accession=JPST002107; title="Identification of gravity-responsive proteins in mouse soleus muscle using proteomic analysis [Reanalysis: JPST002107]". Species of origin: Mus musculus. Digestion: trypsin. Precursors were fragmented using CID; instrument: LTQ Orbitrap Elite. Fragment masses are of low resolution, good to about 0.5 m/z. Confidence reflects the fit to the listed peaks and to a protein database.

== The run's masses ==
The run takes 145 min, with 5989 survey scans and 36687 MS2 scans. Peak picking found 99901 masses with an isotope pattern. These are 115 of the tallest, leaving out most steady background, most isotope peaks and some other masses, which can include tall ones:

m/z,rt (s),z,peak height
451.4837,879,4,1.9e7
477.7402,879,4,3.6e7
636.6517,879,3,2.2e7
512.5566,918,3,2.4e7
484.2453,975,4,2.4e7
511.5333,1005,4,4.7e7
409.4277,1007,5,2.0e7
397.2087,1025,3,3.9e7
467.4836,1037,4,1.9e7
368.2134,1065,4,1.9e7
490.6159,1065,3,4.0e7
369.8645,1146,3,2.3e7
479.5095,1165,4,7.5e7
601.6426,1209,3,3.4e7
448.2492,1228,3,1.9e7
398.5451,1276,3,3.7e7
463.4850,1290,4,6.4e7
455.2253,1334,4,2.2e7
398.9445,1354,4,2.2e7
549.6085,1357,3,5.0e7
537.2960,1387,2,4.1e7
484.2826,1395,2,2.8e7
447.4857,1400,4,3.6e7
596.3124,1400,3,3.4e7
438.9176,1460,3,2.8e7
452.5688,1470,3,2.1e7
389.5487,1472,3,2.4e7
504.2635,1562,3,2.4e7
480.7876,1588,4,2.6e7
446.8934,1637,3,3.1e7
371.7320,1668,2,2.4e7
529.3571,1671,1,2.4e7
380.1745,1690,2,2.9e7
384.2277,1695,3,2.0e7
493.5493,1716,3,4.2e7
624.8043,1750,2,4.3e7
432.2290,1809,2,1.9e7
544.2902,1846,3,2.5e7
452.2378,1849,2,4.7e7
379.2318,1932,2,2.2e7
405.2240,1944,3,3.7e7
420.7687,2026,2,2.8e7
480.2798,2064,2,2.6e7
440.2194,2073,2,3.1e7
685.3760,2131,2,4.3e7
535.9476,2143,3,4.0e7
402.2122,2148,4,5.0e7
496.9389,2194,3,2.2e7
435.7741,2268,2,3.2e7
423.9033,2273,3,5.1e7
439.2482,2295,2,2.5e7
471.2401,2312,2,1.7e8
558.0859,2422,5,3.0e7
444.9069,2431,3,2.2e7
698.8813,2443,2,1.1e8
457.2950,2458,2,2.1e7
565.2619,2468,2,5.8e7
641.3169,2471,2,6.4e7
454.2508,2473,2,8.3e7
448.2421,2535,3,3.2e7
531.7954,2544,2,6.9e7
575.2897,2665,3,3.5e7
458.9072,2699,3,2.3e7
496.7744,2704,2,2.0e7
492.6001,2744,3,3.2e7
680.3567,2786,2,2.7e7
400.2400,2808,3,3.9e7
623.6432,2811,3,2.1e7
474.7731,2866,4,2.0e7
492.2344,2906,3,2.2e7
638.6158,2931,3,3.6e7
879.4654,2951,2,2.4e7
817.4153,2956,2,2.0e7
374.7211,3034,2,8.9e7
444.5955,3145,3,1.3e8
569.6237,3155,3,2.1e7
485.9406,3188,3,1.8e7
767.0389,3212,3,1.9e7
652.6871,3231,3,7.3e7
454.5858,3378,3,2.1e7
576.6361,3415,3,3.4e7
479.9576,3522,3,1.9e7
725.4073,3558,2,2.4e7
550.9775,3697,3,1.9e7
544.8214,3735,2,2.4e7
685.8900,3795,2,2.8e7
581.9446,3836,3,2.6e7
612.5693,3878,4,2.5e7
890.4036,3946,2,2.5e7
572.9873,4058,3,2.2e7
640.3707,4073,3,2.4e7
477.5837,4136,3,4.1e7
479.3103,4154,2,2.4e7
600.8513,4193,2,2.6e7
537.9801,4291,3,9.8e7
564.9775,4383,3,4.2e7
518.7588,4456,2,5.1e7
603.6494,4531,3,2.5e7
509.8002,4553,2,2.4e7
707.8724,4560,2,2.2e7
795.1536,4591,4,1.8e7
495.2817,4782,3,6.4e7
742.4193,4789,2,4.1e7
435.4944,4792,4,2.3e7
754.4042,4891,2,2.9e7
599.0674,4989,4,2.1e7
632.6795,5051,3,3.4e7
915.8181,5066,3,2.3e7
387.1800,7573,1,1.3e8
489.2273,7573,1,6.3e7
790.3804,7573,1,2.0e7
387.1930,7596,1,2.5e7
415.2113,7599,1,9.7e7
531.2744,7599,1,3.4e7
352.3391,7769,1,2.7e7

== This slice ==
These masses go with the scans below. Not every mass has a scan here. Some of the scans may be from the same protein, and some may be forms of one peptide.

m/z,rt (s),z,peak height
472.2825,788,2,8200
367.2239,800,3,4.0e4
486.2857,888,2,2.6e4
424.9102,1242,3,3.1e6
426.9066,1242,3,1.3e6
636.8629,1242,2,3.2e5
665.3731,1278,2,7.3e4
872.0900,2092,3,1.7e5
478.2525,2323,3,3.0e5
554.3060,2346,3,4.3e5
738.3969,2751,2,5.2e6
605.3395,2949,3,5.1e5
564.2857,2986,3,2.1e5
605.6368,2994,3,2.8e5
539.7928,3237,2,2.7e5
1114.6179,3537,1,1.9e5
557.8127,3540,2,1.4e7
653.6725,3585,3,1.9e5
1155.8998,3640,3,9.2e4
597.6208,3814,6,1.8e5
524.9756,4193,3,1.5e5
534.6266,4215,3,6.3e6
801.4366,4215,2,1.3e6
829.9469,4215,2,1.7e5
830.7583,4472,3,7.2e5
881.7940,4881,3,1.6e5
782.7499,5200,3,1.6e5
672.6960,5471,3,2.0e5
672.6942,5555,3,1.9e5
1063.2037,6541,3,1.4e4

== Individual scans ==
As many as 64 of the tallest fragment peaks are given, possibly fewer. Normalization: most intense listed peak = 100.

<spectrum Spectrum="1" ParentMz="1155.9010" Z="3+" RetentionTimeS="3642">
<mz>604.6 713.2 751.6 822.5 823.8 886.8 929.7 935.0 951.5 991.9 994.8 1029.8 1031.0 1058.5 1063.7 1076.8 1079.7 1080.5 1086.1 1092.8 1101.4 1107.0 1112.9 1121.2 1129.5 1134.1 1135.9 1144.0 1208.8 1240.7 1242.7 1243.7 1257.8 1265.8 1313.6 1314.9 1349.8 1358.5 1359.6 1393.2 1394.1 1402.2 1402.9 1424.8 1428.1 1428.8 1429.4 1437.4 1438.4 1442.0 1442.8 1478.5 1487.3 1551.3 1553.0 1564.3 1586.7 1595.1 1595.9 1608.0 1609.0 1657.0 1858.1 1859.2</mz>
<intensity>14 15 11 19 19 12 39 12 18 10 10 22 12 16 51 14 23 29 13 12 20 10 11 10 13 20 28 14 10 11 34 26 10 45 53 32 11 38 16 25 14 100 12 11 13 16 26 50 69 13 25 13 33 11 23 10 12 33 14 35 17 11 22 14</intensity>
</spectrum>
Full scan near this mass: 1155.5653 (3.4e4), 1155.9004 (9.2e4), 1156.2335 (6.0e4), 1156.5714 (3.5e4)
Rank 1: YLSEVASGENKQTTVSNSQQAYQEAFEISKK at M+1, 0.35; alternatively YLSEVASGENKQTTVSN(deam)SQQAYQEAFEISKK, 0.25; alternatively YLSEVASGENKQTTVSNSQQ(deam)AYQEAFEISKK, 0.10; alternatively YLSEVASGENKQTTVSNSQ(deam)QAYQEAFEISKK, 0.05
Protein: 14-3-3 protein beta/alpha (Ywhab, Q9CQV8), if the peptide is right
Assignments for the first candidate: 604.6 (y(5)); 751.6 (y(6)); 822.5 (y(7)); 929.7 (y(16)++); 935.0 (y(25)+++); 951.5 (y(8)); 991.9 (y(27)+++); 1029.8 (y(18)++); 1063.7 (y(29)+++); 1076.8 (b(20)++); 1079.7 (y(9)); 1080.5 (y(19)++); 1144.0 (y(20)++); 1242.7 (y(10)); 1243.7 (y(10) 13C); 1257.8 (b(23)++); 1313.6 (y(11)); 1358.5 (y(24)++); 1402.2 (y(25)++); 1424.8 (y(12)-NH3); 1437.4 (y(26)++); 1442.0 (y(12)); 1551.3 (y(28)++); 1595.1 (y(29)++); 1608.0 (b(15)); 1609.0 (b(15) 13C); 1657.0 (y(14)); 1858.1 (y(16)); 1859.2 (y(16) 13C)

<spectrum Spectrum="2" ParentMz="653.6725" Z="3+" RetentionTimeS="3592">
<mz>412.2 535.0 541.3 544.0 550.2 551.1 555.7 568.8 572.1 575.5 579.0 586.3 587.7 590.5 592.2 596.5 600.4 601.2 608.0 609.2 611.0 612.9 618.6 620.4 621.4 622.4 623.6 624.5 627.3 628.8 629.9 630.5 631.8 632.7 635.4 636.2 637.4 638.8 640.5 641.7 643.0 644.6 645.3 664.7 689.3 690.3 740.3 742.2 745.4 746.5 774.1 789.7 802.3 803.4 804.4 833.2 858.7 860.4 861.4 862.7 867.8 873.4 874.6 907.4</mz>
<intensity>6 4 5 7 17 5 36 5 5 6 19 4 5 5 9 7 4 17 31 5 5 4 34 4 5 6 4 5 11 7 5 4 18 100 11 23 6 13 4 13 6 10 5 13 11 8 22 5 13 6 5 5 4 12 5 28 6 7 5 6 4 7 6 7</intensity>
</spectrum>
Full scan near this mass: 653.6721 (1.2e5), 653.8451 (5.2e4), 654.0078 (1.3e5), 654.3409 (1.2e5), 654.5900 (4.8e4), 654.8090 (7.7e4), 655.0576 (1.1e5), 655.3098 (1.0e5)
Rank 1: (cam)-ANVKGYLGPEQLPDC(cam)LK, 0.45; alternatively ANVK(cam)GYLGPEQLPDC(cam)LK, 0.20
Too few site-determining ions to place the modification firmly.
Protein: Malate dehydrogenase, mitochondrial (Mdh2, P08249), if the peptide is right
Assignments for the first candidate: 550.2 (y(9)++); 579.0 (y(10)++); 608.0 (b(11)++); 635.4 (y(11)++); 664.7 (b(12)++); 745.4 (y(6) or y(13)++); 803.4 (b(7)); 804.4 (b(7) 13C); 860.4 (b(8)); 873.4 (y(7))

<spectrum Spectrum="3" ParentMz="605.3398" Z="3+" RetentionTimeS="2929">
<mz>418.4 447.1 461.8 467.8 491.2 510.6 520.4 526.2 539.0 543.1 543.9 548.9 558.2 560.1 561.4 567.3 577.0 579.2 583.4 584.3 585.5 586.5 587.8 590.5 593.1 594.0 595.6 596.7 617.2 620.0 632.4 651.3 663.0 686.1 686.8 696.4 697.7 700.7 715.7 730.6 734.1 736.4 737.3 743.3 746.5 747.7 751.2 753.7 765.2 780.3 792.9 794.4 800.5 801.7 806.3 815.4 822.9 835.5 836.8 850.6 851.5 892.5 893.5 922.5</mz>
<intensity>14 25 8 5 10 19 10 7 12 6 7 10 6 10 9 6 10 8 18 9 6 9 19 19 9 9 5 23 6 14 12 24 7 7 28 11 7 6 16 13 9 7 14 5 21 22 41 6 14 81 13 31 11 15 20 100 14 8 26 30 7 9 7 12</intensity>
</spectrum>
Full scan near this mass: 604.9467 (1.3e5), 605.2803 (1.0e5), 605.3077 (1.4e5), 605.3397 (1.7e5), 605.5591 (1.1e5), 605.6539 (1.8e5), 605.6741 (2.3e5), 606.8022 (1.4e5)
Rank 1: GLDPARVNVPVIGGH(cam)AGK, 0.35
Protein: Malate dehydrogenase, mitochondrial (Mdh2, P08249), if the peptide is right
Assignments: 447.1 (y(9)++); 461.8 (b(9)++); 510.6 (b(10)++ or y(15)+++); 526.2 (y(5)); 560.1 (b(11)++); 583.4 (y(6)); 584.3 (y(6) 13C); 696.4 (y(7)); 765.2 (y(15)++); 892.5 (y(9)); 922.5 (b(9))

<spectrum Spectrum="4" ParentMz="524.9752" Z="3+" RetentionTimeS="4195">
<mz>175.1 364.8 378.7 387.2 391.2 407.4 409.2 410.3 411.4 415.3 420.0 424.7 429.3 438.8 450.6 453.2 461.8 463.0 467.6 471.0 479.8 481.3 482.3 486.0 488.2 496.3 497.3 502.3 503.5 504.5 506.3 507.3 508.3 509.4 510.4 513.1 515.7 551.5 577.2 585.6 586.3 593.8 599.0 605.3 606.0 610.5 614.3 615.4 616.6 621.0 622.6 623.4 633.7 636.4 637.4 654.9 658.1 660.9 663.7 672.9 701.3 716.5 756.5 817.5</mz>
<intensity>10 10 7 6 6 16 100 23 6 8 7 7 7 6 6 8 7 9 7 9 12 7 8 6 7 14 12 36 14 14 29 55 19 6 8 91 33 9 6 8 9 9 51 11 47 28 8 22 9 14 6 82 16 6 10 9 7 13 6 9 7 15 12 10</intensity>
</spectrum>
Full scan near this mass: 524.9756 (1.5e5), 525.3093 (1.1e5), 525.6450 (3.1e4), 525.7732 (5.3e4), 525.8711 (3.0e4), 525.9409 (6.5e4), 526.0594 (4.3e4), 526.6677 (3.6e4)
Rank 1: PNKIFGVTTLDIVR, 0.99
Protein: Malate dehydrogenase, mitochondrial (Mdh2, P08249)
Assignments: 175.1 (y(1)); 378.7 (b(7)++); 387.2 (y(3)); 409.2 (y(7)++); 429.3 (b(8)++); 453.2 (b(4)); 471.0 (b(9)-H2O++); 479.8 (b(9)++); 502.3 (y(4)); 503.5 (y(4) 13C); 593.8 (b(11)++); 615.4 (y(5)); 616.6 (y(5) 13C); 716.5 (y(6)); 756.5 (b(7)); 817.5 (y(7))

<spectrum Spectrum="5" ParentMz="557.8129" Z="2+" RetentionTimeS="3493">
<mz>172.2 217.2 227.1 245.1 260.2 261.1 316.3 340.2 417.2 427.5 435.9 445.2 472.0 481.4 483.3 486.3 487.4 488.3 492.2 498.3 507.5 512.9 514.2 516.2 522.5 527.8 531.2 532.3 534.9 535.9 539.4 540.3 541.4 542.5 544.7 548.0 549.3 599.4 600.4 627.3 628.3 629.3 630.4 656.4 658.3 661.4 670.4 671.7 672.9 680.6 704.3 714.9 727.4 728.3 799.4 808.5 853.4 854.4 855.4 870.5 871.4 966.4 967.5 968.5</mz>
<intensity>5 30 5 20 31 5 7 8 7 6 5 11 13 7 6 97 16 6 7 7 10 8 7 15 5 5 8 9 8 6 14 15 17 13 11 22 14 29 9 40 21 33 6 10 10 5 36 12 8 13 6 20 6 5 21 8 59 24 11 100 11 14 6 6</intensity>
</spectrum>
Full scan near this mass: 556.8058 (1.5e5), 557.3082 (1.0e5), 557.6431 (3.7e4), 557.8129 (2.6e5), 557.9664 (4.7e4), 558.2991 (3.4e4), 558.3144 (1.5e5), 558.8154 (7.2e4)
Rank 1: MIAEAIPELK, 0.99
Protein: Malate dehydrogenase, mitochondrial (Mdh2, P08249)
Assignments: 217.2 (a(2)); 227.1 (b(2)-H2O); 245.1 (b(2)); 260.2 (y(2)); 316.3 (b(3)); 417.2 (a(4)); 435.9 (y(8)++); 445.2 (b(4)); 486.3 (y(4)); 487.4 (y(4) 13C); 492.2 (y(9)++); 498.3 (b(5)-H2O); 516.2 (b(5)); 599.4 (y(5)); 600.4 (y(5) 13C); 629.3 (b(6)); 630.4 (b(6) 13C); 670.4 (y(6)); 799.4 (y(7)); 870.5 (y(8)); 871.4 (y(8) 13C); 968.5 (b(9))

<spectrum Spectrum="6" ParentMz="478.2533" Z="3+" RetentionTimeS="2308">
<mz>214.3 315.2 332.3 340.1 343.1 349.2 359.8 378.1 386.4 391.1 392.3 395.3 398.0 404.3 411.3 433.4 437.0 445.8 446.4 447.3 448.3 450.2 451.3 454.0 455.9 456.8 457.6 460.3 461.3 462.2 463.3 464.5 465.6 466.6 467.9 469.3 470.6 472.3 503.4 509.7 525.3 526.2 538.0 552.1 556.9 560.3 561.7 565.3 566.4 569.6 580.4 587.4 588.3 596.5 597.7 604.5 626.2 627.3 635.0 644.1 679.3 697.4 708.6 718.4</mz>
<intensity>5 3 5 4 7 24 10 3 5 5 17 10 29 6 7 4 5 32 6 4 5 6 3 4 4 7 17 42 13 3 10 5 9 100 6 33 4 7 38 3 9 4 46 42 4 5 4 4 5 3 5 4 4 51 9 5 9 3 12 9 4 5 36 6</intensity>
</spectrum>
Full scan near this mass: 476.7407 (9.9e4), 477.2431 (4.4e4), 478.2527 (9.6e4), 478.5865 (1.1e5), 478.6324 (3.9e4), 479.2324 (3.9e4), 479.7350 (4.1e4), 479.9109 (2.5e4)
Rank 1: QLWDTANTVKEK, 0.99
Protein: Glycogen [starch] synthase, muscle (Gys1, Q9Z1E4)
Assignments: 349.2 (b(6)-H2O++); 359.8 (y(6)++); 395.3 (y(7)++); 398.0 (y(10)+++); 404.3 (y(3)); 445.8 (y(8)++); 465.6 (b(8)++); 503.4 (y(4) or y(9)++); 525.3 (b(4)-H2O); 596.5 (y(10)++); 604.5 (y(5)); 626.2 (b(5)-H2O); 635.0 (b(11)-H2O++); 718.4 (y(6))

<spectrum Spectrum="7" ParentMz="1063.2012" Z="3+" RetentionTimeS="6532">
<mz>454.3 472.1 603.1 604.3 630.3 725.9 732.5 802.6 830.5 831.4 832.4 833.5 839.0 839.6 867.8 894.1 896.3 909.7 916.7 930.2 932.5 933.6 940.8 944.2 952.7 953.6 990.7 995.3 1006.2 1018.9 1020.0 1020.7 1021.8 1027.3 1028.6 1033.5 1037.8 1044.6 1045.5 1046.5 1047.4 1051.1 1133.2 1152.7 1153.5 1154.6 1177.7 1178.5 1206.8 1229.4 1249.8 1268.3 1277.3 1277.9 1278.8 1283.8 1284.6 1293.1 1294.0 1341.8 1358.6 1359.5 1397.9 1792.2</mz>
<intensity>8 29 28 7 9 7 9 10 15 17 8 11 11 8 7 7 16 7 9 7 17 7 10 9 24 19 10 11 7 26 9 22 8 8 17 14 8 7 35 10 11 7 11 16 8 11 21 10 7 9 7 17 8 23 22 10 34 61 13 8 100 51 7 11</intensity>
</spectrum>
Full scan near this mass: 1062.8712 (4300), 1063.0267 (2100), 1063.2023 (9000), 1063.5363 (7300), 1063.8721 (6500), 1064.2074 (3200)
Rank 1: LAASEAATAISHQAIQILGGMGYVTEMPAER at M+1, 0.45; alternatively LAASEAATAISHQAIQ(deam)ILGGMGYVTEMPAER, 0.30; alternatively LAASEAATAISHQ(deam)AIQILGGMGYVTEMPAER, 0.10
Protein: Short-chain specific acyl-CoA dehydrogenase, mitochondrial (Acads, Q07417)
Assignments for the first candidate: 472.1 (y(4) or b(5)); 603.1 (y(5)); 604.3 (y(5) 13C); 833.5 (y(7)); 839.0 (b(17)++); 932.5 (y(8)); 933.6 (y(8) 13C); 952.7 (b(20)++); 1177.7 (b(24)++); 1283.8 (b(26)-H2O++ or y(11)); 1293.1 (b(26)++); 1358.6 (y(26)++ or b(27)++)

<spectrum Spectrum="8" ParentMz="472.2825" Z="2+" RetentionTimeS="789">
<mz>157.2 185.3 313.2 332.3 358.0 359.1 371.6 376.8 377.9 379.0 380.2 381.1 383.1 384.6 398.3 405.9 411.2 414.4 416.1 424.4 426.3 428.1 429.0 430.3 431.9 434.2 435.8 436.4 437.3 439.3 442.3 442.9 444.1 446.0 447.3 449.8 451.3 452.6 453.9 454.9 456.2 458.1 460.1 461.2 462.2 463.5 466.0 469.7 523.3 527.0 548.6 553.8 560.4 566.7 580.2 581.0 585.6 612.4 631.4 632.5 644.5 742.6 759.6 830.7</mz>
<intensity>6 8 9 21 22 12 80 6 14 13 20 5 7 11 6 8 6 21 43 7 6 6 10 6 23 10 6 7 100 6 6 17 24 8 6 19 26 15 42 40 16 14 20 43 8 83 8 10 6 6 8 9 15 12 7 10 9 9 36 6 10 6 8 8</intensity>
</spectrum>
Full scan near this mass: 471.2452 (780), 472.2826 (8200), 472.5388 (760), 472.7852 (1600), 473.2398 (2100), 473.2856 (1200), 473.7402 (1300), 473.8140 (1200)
Rank 1: IAQAVEK(cam)K, 0.70
Protein: Beta-enolase (Eno3, P21550), if the peptide is right
Assignments: 157.2 (a(2)); 185.3 (b(2)); 313.2 (b(3)); 332.3 (y(2)); 416.1 (y(7)++); 461.2 (y(3)); 462.2 (y(3) 13C); 463.5 (precursor-H2O++); 560.4 (y(4)); 612.4 (b(6)); 631.4 (y(5)); 632.5 (y(5) 13C); 759.6 (y(6)); 830.7 (y(7))

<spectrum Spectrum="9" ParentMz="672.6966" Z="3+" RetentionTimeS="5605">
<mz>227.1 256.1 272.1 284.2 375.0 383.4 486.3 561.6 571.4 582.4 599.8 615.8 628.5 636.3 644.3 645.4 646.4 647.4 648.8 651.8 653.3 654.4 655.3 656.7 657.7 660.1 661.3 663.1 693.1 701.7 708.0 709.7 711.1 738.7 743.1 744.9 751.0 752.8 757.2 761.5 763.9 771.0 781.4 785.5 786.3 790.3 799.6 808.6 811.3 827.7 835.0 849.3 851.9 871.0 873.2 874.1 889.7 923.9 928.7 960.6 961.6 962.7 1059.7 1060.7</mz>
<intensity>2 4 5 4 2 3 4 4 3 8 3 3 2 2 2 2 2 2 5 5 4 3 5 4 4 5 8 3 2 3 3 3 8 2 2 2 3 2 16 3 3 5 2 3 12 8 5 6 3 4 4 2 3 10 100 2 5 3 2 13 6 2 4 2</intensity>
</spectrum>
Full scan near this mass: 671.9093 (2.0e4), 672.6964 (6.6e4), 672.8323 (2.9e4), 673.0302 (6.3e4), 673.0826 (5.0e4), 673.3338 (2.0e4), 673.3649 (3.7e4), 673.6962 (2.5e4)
Rank 1: (cam)-ITPFEEKMIAEAIPELK, 0.40
Protein: Malate dehydrogenase, mitochondrial (Mdh2, P08249), if the peptide is right
Assignments: 272.1 (b(2)); 486.3 (y(4)); 582.4 (y(5)-NH3 or y(15)+++); 751.0 (y(13)++); 757.2 (b(13)-H2O++); 799.6 (y(7)); 873.2 (y(15)++)

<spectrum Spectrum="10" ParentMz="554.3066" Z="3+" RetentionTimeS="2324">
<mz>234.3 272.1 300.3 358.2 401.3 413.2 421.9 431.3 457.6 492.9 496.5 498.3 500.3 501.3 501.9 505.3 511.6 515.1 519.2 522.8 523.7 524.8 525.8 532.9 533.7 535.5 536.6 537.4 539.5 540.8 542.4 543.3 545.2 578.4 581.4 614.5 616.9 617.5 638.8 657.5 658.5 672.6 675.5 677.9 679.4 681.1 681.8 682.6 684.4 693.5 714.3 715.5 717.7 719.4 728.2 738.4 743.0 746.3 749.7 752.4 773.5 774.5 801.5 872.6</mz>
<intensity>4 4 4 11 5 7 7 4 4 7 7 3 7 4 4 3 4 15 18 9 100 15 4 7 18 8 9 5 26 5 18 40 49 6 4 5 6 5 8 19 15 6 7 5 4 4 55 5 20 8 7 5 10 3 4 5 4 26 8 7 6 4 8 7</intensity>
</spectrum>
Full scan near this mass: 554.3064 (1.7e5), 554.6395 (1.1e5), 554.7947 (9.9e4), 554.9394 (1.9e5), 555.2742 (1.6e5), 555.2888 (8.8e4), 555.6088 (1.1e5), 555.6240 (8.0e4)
Rank 1: (cam)-IEEALGDKAVFAGRK, 0.65; alternatively IE(cam)EALGDKAVFAGRK, 0.10
Too few site-determining ions to place the modification firmly.
Protein: Beta-enolase (Eno3, P21550), if the peptide is right
Assignments for the first candidate: 272.1 (a(2)); 431.3 (y(4)); 500.3 (b(4)); 533.7 (b(10)-NH3++ or b(10)-H2O++); 542.4 (b(10)++); 578.4 (y(5)); 581.4 (y(11)++); 616.9 (y(12)++); 681.8 (y(13)++); 746.3 (y(14)++)

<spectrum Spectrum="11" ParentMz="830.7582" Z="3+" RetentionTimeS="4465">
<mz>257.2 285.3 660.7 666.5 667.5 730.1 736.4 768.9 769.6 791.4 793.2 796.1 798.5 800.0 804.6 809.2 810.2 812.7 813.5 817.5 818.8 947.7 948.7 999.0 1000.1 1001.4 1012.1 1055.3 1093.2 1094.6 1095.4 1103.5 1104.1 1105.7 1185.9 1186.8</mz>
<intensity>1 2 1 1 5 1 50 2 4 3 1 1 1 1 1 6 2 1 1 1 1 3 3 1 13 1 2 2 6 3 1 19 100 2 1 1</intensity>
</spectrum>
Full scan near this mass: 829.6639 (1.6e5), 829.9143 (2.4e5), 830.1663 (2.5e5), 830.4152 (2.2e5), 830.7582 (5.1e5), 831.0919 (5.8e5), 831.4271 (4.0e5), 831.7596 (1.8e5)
Rank 1: (carb)-AAVPSGASTGIYEALELRDGDKAR, 0.35
Protein: Beta-enolase (Eno3, P21550), if the peptide is right
Assignments: 736.4 (y(21)+++); 947.7 (y(17)++); 1094.6 (y(21)-H2O++); 1103.5 (y(21)++)

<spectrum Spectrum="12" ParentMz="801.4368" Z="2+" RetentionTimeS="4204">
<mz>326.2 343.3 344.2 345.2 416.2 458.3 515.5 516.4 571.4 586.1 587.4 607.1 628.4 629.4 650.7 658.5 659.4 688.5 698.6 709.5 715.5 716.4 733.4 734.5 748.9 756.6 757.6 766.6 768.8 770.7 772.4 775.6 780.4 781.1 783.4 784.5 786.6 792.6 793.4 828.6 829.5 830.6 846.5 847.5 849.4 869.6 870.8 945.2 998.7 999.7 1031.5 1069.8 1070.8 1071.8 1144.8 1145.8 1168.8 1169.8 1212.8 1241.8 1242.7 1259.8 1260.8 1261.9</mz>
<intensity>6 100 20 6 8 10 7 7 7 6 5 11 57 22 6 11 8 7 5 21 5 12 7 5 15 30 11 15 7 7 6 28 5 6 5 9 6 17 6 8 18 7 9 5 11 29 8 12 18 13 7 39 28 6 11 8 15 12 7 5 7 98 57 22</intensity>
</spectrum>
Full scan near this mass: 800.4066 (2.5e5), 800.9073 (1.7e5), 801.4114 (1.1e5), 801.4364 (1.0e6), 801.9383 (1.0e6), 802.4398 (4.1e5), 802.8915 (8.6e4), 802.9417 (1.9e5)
Rank 1: ANTFVAELKGLDPAR, 0.99
Protein: Malate dehydrogenase, mitochondrial (Mdh2, P08249)
Assignments: 326.2 (y(3)-NH3); 343.3 (y(3)); 416.2 (b(4)-H2O); 458.3 (y(4)); 515.5 (b(5)-H2O); 571.4 (y(5)); 628.4 (y(6)); 629.4 (y(6) 13C); 658.5 (y(12)++); 715.5 (b(7)-H2O); 716.4 (b(7)-NH3); 733.4 (b(7)); 756.6 (y(7)); 757.6 (y(7) 13C); 792.6 (precursor-H2O++); 828.6 (b(8)-H2O); 829.5 (b(8)-NH3); 830.6 (b(8)-NH3 13C); 846.5 (b(8)); 847.5 (b(8) 13C); 869.6 (y(8)); 870.8 (y(8) 13C); 998.7 (y(9)); 999.7 (y(9) 13C); 1031.5 (b(10)); 1069.8 (y(10)); 1070.8 (y(10) 13C); 1144.8 (b(11)); 1145.8 (b(11) 13C); 1168.8 (y(11)); 1169.8 (y(11) 13C); 1241.8 (b(12)-H2O); 1242.7 (b(12)-NH3); 1259.8 (b(12)); 1260.8 (b(12) 13C)

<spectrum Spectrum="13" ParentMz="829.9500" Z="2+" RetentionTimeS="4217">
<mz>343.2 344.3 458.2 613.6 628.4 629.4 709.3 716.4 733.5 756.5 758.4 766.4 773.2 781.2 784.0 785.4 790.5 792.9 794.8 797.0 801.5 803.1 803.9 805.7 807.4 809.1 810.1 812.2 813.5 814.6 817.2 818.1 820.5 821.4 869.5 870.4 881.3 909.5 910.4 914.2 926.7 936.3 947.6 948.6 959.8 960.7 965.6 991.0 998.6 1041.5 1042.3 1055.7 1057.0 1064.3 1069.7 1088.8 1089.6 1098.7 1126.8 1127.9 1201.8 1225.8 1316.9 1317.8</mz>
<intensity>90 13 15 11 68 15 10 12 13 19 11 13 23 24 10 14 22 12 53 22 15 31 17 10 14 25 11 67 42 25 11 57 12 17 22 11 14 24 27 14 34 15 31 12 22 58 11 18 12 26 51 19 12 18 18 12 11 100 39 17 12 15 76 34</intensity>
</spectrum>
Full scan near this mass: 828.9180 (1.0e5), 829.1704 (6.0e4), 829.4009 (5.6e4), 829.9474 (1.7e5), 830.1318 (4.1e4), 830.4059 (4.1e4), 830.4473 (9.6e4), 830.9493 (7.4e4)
Compared with scan 12, the neutral mass is about 57.03 Da heavier. The peaks in common include that scan's b(7), y(3), y(4) and y(6). Moved by the same mass: scan 12's b(10) to 1088.8, b(11) to 1201.8, b(12) to 1316.9, y(7) to 813.5, y(8) to 926.7.
Rank 1: ANTFVAELK(cam)GLDPAR, 0.70
Protein: Malate dehydrogenase, mitochondrial (Mdh2, P08249), if the peptide is right
Assignments: 343.2 (y(3)); 458.2 (y(4)); 613.6 (y(11)++); 628.4 (y(6)); 629.4 (y(6) 13C); 716.4 (b(7)-NH3); 733.5 (b(7)); 794.8 (y(14)++); 813.5 (y(7)); 814.6 (y(7) 13C); 926.7 (y(8)); 1055.7 (y(9)); 1088.8 (b(10)); 1126.8 (y(10)); 1127.9 (y(10) 13C); 1201.8 (b(11)); 1225.8 (y(11)); 1316.9 (b(12)); 1317.8 (b(12) 13C)

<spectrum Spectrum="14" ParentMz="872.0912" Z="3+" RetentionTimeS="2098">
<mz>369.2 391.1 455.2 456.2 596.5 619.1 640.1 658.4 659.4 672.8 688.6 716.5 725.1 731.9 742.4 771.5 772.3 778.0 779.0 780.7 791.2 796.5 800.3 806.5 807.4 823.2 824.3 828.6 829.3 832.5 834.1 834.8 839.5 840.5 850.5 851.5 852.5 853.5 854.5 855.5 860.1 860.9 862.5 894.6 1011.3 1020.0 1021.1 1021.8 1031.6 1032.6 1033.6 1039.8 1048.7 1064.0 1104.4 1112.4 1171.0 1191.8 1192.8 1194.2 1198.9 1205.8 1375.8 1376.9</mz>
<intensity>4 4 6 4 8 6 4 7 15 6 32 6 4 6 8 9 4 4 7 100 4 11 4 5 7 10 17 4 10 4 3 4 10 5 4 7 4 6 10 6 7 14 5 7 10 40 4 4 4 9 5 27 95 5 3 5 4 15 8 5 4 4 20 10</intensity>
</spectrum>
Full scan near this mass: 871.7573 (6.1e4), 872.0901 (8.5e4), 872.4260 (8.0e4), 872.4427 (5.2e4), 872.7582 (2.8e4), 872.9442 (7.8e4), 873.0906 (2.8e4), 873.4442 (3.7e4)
Rank 1: GEVGMMGYPGTTGPPGLPGKPGSQGQR at M+1, 0.40
Protein: Collagen alpha-3(IV) chain (Col4a3, Q9QZS0), if the peptide is right
Assignments: 640.1 (y(13)++); 659.4 (b(14)-H2O++); 688.6 (y(14)++); 807.4 (b(8)-H2O); 839.5 (y(8)-H2O); 850.5 (b(18)++); 1011.3 (y(10) or b(22)-H2O++); 1020.0 (b(22)++); 1375.8 (y(14)); 1376.9 (y(14) 13C)

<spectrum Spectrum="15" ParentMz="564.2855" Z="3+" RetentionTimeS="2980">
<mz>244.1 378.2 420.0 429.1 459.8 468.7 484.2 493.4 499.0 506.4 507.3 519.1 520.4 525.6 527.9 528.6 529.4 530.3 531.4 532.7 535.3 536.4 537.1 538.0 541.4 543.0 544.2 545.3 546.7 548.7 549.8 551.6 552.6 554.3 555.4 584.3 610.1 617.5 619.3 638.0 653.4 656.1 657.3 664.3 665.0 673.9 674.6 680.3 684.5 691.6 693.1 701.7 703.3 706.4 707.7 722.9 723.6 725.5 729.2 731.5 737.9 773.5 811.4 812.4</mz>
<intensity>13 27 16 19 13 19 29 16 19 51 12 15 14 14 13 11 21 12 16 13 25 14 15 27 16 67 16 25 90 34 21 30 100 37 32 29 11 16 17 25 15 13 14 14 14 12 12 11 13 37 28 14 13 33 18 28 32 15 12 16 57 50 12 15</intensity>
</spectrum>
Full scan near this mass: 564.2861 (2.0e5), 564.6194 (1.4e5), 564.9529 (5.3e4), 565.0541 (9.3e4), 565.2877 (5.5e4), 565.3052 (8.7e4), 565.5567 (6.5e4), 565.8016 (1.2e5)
Rank 1: (cam)-VNQIGSVTESIQAC(cam)K, 0.25
Protein: Beta-enolase (Eno3, P21550) (or a close relative), if the peptide is right
Assignments: 378.2 (y(3)); 468.7 (y(8)++); 493.4 (b(9)++); 506.4 (y(4)); 507.3 (y(4) 13C); 537.1 (b(10)++); 619.3 (y(5)); 693.1 (b(13)++); 706.4 (y(6))

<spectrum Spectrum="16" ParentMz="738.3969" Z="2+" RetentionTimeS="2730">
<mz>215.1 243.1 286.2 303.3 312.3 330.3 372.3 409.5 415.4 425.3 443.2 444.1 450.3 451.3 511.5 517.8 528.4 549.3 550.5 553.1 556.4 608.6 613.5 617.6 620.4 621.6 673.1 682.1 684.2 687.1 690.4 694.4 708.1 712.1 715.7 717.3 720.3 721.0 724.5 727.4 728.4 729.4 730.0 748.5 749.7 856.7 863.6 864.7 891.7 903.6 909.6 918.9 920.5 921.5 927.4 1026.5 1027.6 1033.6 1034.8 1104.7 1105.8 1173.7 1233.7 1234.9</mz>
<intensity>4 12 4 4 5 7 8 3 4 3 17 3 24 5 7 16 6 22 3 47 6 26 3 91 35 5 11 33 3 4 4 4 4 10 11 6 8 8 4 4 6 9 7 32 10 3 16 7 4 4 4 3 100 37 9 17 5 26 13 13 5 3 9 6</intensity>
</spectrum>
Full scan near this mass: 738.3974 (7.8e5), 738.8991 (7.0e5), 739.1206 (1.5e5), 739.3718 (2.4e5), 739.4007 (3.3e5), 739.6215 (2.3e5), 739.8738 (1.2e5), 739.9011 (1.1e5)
Rank 1: IEEALGDKAVFAGR, 0.99
Protein: Beta-enolase (Eno3, P21550)
Assignments: 243.1 (b(2)); 286.2 (y(3)-NH3); 303.3 (y(3)); 372.3 (b(3)); 425.3 (b(4)-H2O); 443.2 (b(4)); 444.1 (b(4) 13C); 450.3 (y(4)); 451.3 (y(4) 13C); 528.4 (a(5)); 549.3 (y(5)); 550.5 (y(5) 13C); 553.1 (y(11)++); 556.4 (b(5)); 608.6 (y(12)-H2O++); 613.5 (b(6)); 617.6 (y(12)++); 620.4 (y(6)); 673.1 (y(13)-H2O++); 682.1 (y(13)++); 728.4 (b(7)); 729.4 (precursor-H2O++); 748.5 (y(7)); 749.7 (y(7) 13C); 863.6 (y(8)); 864.7 (y(8) 13C); 903.6 (y(9)-NH3); 909.6 (b(9)-H2O); 920.5 (y(9)); 921.5 (y(9) 13C); 927.4 (b(9)); 1026.5 (b(10)); 1027.6 (b(10) 13C); 1033.6 (y(10)); 1104.7 (y(11)); 1105.8 (y(11) 13C); 1173.7 (b(11)); 1233.7 (y(12)); 1234.9 (y(12) 13C)

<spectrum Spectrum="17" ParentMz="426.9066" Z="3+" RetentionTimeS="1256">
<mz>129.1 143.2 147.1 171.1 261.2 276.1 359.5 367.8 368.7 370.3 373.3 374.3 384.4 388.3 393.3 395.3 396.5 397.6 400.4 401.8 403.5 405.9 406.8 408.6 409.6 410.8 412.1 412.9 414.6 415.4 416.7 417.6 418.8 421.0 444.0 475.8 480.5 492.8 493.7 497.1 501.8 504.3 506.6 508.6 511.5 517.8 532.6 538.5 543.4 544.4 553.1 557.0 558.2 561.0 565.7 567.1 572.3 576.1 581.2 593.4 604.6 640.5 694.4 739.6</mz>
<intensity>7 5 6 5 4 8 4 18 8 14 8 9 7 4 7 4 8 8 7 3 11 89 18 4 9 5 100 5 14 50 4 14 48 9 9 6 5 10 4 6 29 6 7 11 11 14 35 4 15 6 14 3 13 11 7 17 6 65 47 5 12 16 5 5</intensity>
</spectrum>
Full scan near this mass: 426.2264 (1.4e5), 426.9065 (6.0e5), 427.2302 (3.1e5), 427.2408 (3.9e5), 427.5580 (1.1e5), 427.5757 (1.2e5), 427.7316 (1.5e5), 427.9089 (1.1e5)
Rank 1: ASIKK(cam)GEDFVK, 0.25; alternatively ASIK(cam)KGEDFVK, 0.15; alternatively ASIKKGE(cam)DFVK, 0.05; alternatively ASIKKGED(cam)FVK, 0.05
Too few site-determining ions to place the modification firmly.
Protein: Malate dehydrogenase, mitochondrial (Mdh2, P08249), if the peptide is right
Assignments for the first candidate: 147.1 (y(1)); 374.3 (y(9)+++); 393.3 (y(3)); 400.4 (b(4)); 403.5 (y(10)+++); 421.0 (precursor-H2O+++); 444.0 (b(8)++); 504.3 (y(8)++); 561.0 (y(9)++); 567.1 (b(10)++); 604.6 (y(10)++); 694.4 (y(6))

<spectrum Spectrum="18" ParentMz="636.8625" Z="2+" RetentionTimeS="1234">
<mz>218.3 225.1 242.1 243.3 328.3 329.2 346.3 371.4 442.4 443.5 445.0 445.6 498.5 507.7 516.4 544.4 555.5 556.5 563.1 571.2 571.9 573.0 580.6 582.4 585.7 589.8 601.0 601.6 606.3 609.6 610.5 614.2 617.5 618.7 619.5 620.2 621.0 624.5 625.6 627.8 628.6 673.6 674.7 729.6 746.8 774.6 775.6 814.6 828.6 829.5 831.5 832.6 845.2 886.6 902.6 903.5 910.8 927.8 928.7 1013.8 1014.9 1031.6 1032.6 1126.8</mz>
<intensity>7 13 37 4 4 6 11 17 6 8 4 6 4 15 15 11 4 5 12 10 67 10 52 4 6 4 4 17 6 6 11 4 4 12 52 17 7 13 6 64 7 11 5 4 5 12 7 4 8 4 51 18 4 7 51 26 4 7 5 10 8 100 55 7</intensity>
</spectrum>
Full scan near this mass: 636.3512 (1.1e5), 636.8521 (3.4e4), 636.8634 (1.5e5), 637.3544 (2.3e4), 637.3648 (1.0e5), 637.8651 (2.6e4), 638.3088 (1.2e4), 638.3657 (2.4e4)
Rank 1: IQEAGTEVVKAK, 0.99
Protein: Malate dehydrogenase, mitochondrial (Mdh2, P08249)
Assignments: 218.3 (y(2)); 225.1 (b(2)-NH3); 242.1 (b(2)); 329.2 (y(3)-NH3); 346.3 (y(3)); 371.4 (b(3)); 442.4 (b(4)); 516.4 (y(10)++); 544.4 (y(5)); 580.6 (y(11)++); 582.4 (b(6)-H2O); 627.8 (precursor-H2O++); 673.6 (y(6)); 674.7 (y(6) 13C); 774.6 (y(7)); 775.6 (y(7) 13C); 814.6 (y(8)-NH3); 831.5 (y(8)); 832.6 (y(8) 13C); 902.6 (y(9)); 903.5 (y(9) 13C); 1031.6 (y(10)); 1032.6 (y(10) 13C)

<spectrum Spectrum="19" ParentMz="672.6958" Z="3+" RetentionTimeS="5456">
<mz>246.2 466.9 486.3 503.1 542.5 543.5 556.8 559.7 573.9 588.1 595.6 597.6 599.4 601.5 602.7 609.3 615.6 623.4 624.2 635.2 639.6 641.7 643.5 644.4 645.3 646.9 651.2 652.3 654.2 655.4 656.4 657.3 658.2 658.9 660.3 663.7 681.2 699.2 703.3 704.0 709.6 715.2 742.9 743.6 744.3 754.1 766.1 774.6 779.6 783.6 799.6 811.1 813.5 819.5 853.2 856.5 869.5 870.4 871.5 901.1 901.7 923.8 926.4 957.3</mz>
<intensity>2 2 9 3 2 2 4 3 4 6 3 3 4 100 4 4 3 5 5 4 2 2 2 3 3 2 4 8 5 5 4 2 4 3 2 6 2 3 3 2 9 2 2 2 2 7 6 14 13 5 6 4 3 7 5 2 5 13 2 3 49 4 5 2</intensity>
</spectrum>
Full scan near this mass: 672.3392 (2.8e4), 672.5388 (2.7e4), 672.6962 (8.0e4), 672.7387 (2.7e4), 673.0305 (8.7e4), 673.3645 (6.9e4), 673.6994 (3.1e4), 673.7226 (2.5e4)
Rank 1: ITPFEEK(cam)MIAEAIPELK, 0.30; alternatively ITPFEEKM(cam)IAEAIPELK, 0.20; alternatively ITPFE(cam)EKMIAEAIPELK, 0.10; alternatively ITPFEE(cam)KMIAEAIPELK, 0.10
Too few site-determining ions to place the modification firmly.
Protein: Malate dehydrogenase, mitochondrial (Mdh2, P08249), if the peptide is right
Assignments for the first candidate: 486.3 (y(4)); 599.4 (y(5)); 601.5 (y(15)+++); 709.6 (b(12)++); 779.6 (y(13)++); 799.6 (y(7)); 870.4 (y(8)); 871.5 (y(8) 13C); 901.7 (y(15)++)

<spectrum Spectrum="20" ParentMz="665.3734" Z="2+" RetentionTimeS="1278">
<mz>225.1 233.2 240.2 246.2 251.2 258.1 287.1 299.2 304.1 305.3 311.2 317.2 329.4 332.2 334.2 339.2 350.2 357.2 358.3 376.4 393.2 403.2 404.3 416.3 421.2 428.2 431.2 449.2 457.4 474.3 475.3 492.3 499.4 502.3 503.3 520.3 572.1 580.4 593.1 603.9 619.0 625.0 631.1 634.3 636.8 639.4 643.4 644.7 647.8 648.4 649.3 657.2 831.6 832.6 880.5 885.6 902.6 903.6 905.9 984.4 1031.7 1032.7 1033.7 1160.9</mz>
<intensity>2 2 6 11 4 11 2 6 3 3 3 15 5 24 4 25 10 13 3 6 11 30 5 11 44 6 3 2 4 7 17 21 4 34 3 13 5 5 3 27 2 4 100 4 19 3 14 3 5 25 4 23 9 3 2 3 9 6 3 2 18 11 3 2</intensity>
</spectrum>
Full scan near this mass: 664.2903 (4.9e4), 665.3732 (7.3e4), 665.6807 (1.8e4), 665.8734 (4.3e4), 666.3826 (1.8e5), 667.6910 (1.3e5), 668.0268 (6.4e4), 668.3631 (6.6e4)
Rank 1: (cam)-IQEAGTEVVKAK, 0.40
Protein: Malate dehydrogenase, mitochondrial (Mdh2, P08249), if the peptide is right
Assignments: 299.2 (b(2)); 416.3 (y(8)++); 499.4 (b(4)); 580.4 (y(11)++); 639.4 (b(6)-H2O); 831.6 (y(8)); 832.6 (y(8) 13C); 902.6 (y(9)); 903.6 (y(9) 13C); 984.4 (b(9)); 1031.7 (y(10)); 1032.7 (y(10) 13C)

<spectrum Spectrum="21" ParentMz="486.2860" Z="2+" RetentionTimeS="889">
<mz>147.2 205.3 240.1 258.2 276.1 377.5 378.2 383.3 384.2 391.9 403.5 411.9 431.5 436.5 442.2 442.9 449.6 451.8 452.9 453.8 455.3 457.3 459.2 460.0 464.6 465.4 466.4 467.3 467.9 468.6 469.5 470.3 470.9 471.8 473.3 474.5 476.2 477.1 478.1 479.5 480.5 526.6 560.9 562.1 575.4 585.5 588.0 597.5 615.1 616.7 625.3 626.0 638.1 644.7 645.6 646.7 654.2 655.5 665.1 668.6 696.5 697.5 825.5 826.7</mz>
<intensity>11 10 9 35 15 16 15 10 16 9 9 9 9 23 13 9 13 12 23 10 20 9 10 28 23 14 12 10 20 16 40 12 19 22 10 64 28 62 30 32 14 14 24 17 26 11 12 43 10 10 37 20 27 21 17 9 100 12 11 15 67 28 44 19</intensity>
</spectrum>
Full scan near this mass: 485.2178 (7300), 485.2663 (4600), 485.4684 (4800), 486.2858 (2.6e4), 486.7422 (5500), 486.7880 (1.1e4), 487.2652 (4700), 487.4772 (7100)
Rank 1: (cam)-RIAQAVEK, 0.40
Protein: Beta-enolase (Eno3, P21550), if the peptide is right
Assignments: 147.2 (y(1)); 276.1 (y(2)); 477.1 (precursor-H2O++); 597.5 (b(5)); 696.5 (b(6)); 697.5 (b(6) 13C); 825.5 (b(7)); 826.7 (b(7) 13C)

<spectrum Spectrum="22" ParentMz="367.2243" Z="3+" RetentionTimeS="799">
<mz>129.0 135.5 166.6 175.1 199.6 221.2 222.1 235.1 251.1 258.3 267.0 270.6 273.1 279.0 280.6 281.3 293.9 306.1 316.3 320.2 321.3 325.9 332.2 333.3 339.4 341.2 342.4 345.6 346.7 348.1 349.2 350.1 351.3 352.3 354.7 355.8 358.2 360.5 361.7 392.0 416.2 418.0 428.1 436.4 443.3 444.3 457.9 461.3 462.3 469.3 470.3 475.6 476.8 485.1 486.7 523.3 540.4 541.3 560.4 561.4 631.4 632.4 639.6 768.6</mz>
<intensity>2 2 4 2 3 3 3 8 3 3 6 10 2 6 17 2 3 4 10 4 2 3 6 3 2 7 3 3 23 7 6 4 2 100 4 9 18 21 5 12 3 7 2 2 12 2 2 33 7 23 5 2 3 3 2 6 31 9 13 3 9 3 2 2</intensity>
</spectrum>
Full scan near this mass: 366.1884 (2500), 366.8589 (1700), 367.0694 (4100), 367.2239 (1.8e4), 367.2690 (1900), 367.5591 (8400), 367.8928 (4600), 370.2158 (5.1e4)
Rank 1: RIAQAVEK(cam)K, 0.70
Protein: Beta-enolase (Eno3, P21550), if the peptide is right
Assignments: 235.1 (b(4)++); 270.6 (b(5)++); 280.6 (y(4)++); 316.3 (y(5)++); 320.2 (b(6)++); 332.2 (y(2)); 341.2 (b(3)); 443.3 (y(3)-H2O); 461.3 (y(3)); 462.3 (y(3) 13C); 469.3 (b(4)); 470.3 (b(4) 13C); 540.4 (b(5)); 541.3 (b(5) 13C); 560.4 (y(4)); 561.4 (y(4) 13C); 631.4 (y(5)); 632.4 (y(5) 13C)

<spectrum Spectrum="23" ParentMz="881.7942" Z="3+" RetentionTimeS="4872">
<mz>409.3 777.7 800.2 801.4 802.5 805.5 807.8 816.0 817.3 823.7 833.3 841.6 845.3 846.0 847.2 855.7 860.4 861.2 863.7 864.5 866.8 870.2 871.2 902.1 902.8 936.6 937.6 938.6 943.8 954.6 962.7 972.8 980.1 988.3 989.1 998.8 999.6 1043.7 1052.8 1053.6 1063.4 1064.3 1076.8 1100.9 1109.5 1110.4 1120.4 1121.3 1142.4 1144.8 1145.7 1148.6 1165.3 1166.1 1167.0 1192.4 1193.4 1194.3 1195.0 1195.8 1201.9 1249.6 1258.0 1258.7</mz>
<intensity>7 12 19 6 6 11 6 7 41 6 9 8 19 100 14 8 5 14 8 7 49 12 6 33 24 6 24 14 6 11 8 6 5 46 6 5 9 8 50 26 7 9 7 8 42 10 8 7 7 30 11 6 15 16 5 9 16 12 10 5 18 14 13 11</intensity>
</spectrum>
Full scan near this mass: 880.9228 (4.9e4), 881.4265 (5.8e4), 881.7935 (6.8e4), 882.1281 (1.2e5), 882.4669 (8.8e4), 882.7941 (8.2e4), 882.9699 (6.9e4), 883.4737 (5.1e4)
Rank 1: ELLALETALGGQC(cam)VERQDVAEITK, 0.99
Protein: Telethonin (Tcap, O70548)
Assignments: 409.3 (b(4)-H2O); 817.3 (y(14)++); 841.6 (b(8)); 845.3 (y(15)++); 902.1 (y(16)++); 936.6 (b(9)-H2O); 937.6 (y(17)++); 954.6 (b(9)); 988.3 (y(18)++); 1052.8 (y(19)++); 1109.5 (y(20)++); 1142.4 (b(21)++); 1144.8 (y(21)++); 1258.0 (y(23)++)

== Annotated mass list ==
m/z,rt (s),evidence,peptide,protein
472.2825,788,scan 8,IAQAVEK(cam)K (uncertain),"Eno3, if the peptide is right"
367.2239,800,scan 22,RIAQAVEK(cam)K (uncertain),"Eno3, if the peptide is right"
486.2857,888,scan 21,(cam)-RIAQAVEK (only a guess),"Eno3, if the peptide is right"
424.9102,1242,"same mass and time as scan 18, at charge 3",IQEAGTEVVKAK,Mdh2
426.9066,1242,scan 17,ASIKK(cam)GEDFVK (only a guess),"Mdh2, if the peptide is right"
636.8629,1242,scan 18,IQEAGTEVVKAK,Mdh2
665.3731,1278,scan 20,(cam)-IQEAGTEVVKAK (only a guess),"Mdh2, if the peptide is right"
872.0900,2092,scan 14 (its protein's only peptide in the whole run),GEVGMMGYPGTTGPPGLPGKPGSQGQR at M+1 (only a guess),"Col4a3, if the peptide is right (rests on one peptide)"
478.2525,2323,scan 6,QLWDTANTVKEK,Gys1
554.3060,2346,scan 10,(cam)-IEEALGDKAVFAGRK (uncertain),"Eno3, if the peptide is right"
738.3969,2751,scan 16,IEEALGDKAVFAGR,Eno3
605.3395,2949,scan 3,GLDPARVNVPVIGGH(cam)AGK (only a guess),"Mdh2, if the peptide is right"
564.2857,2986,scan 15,(cam)-VNQIGSVTESIQAC(cam)K (only a guess),"Eno3 (or a close relative), if the peptide is right"
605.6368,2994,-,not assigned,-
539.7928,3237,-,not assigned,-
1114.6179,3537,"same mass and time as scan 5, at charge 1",MIAEAIPELK,Mdh2
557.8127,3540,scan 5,MIAEAIPELK,Mdh2
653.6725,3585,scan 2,(cam)-ANVKGYLGPEQLPDC(cam)LK (only a guess),"Mdh2, if the peptide is right"
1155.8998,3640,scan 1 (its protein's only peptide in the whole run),YLSEVASGENKQTTVSNSQQAYQEAFEISKK at M+1 (only a guess),"Ywhab, if the peptide is right (rests on one peptide)"
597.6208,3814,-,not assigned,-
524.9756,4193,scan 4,PNKIFGVTTLDIVR,Mdh2
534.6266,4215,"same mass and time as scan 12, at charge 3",ANTFVAELKGLDPAR,Mdh2
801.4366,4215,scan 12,ANTFVAELKGLDPAR,Mdh2
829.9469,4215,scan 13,ANTFVAELK(cam)GLDPAR (uncertain),"Mdh2, if the peptide is right"
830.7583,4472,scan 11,(carb)-AAVPSGASTGIYEALELRDGDKAR (only a guess),"Eno3, if the peptide is right"
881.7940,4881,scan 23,ELLALETALGGQC(cam)VERQDVAEITK,Tcap
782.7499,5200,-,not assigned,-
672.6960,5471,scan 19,ITPFEEK(cam)MIAEAIPELK (only a guess),"Mdh2, if the peptide is right"
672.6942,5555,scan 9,(cam)-ITPFEEKMIAEAIPELK (only a guess),"Mdh2, if the peptide is right"
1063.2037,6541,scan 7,LAASEAATAISHQAIQILGGMGYVTEMPAER at M+1 (modification uncertain),Acads

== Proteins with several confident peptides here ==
- Scans 4, 5, 12 and 18: 4 peptides of Malate dehydrogenase, mitochondrial (Mdh2, P08249). These scans cover residues 163-191, 230-241 and 315-324 of its 338 residues. Scans 2, 3, 9, 13, 17, 19 and 20 may belong here too.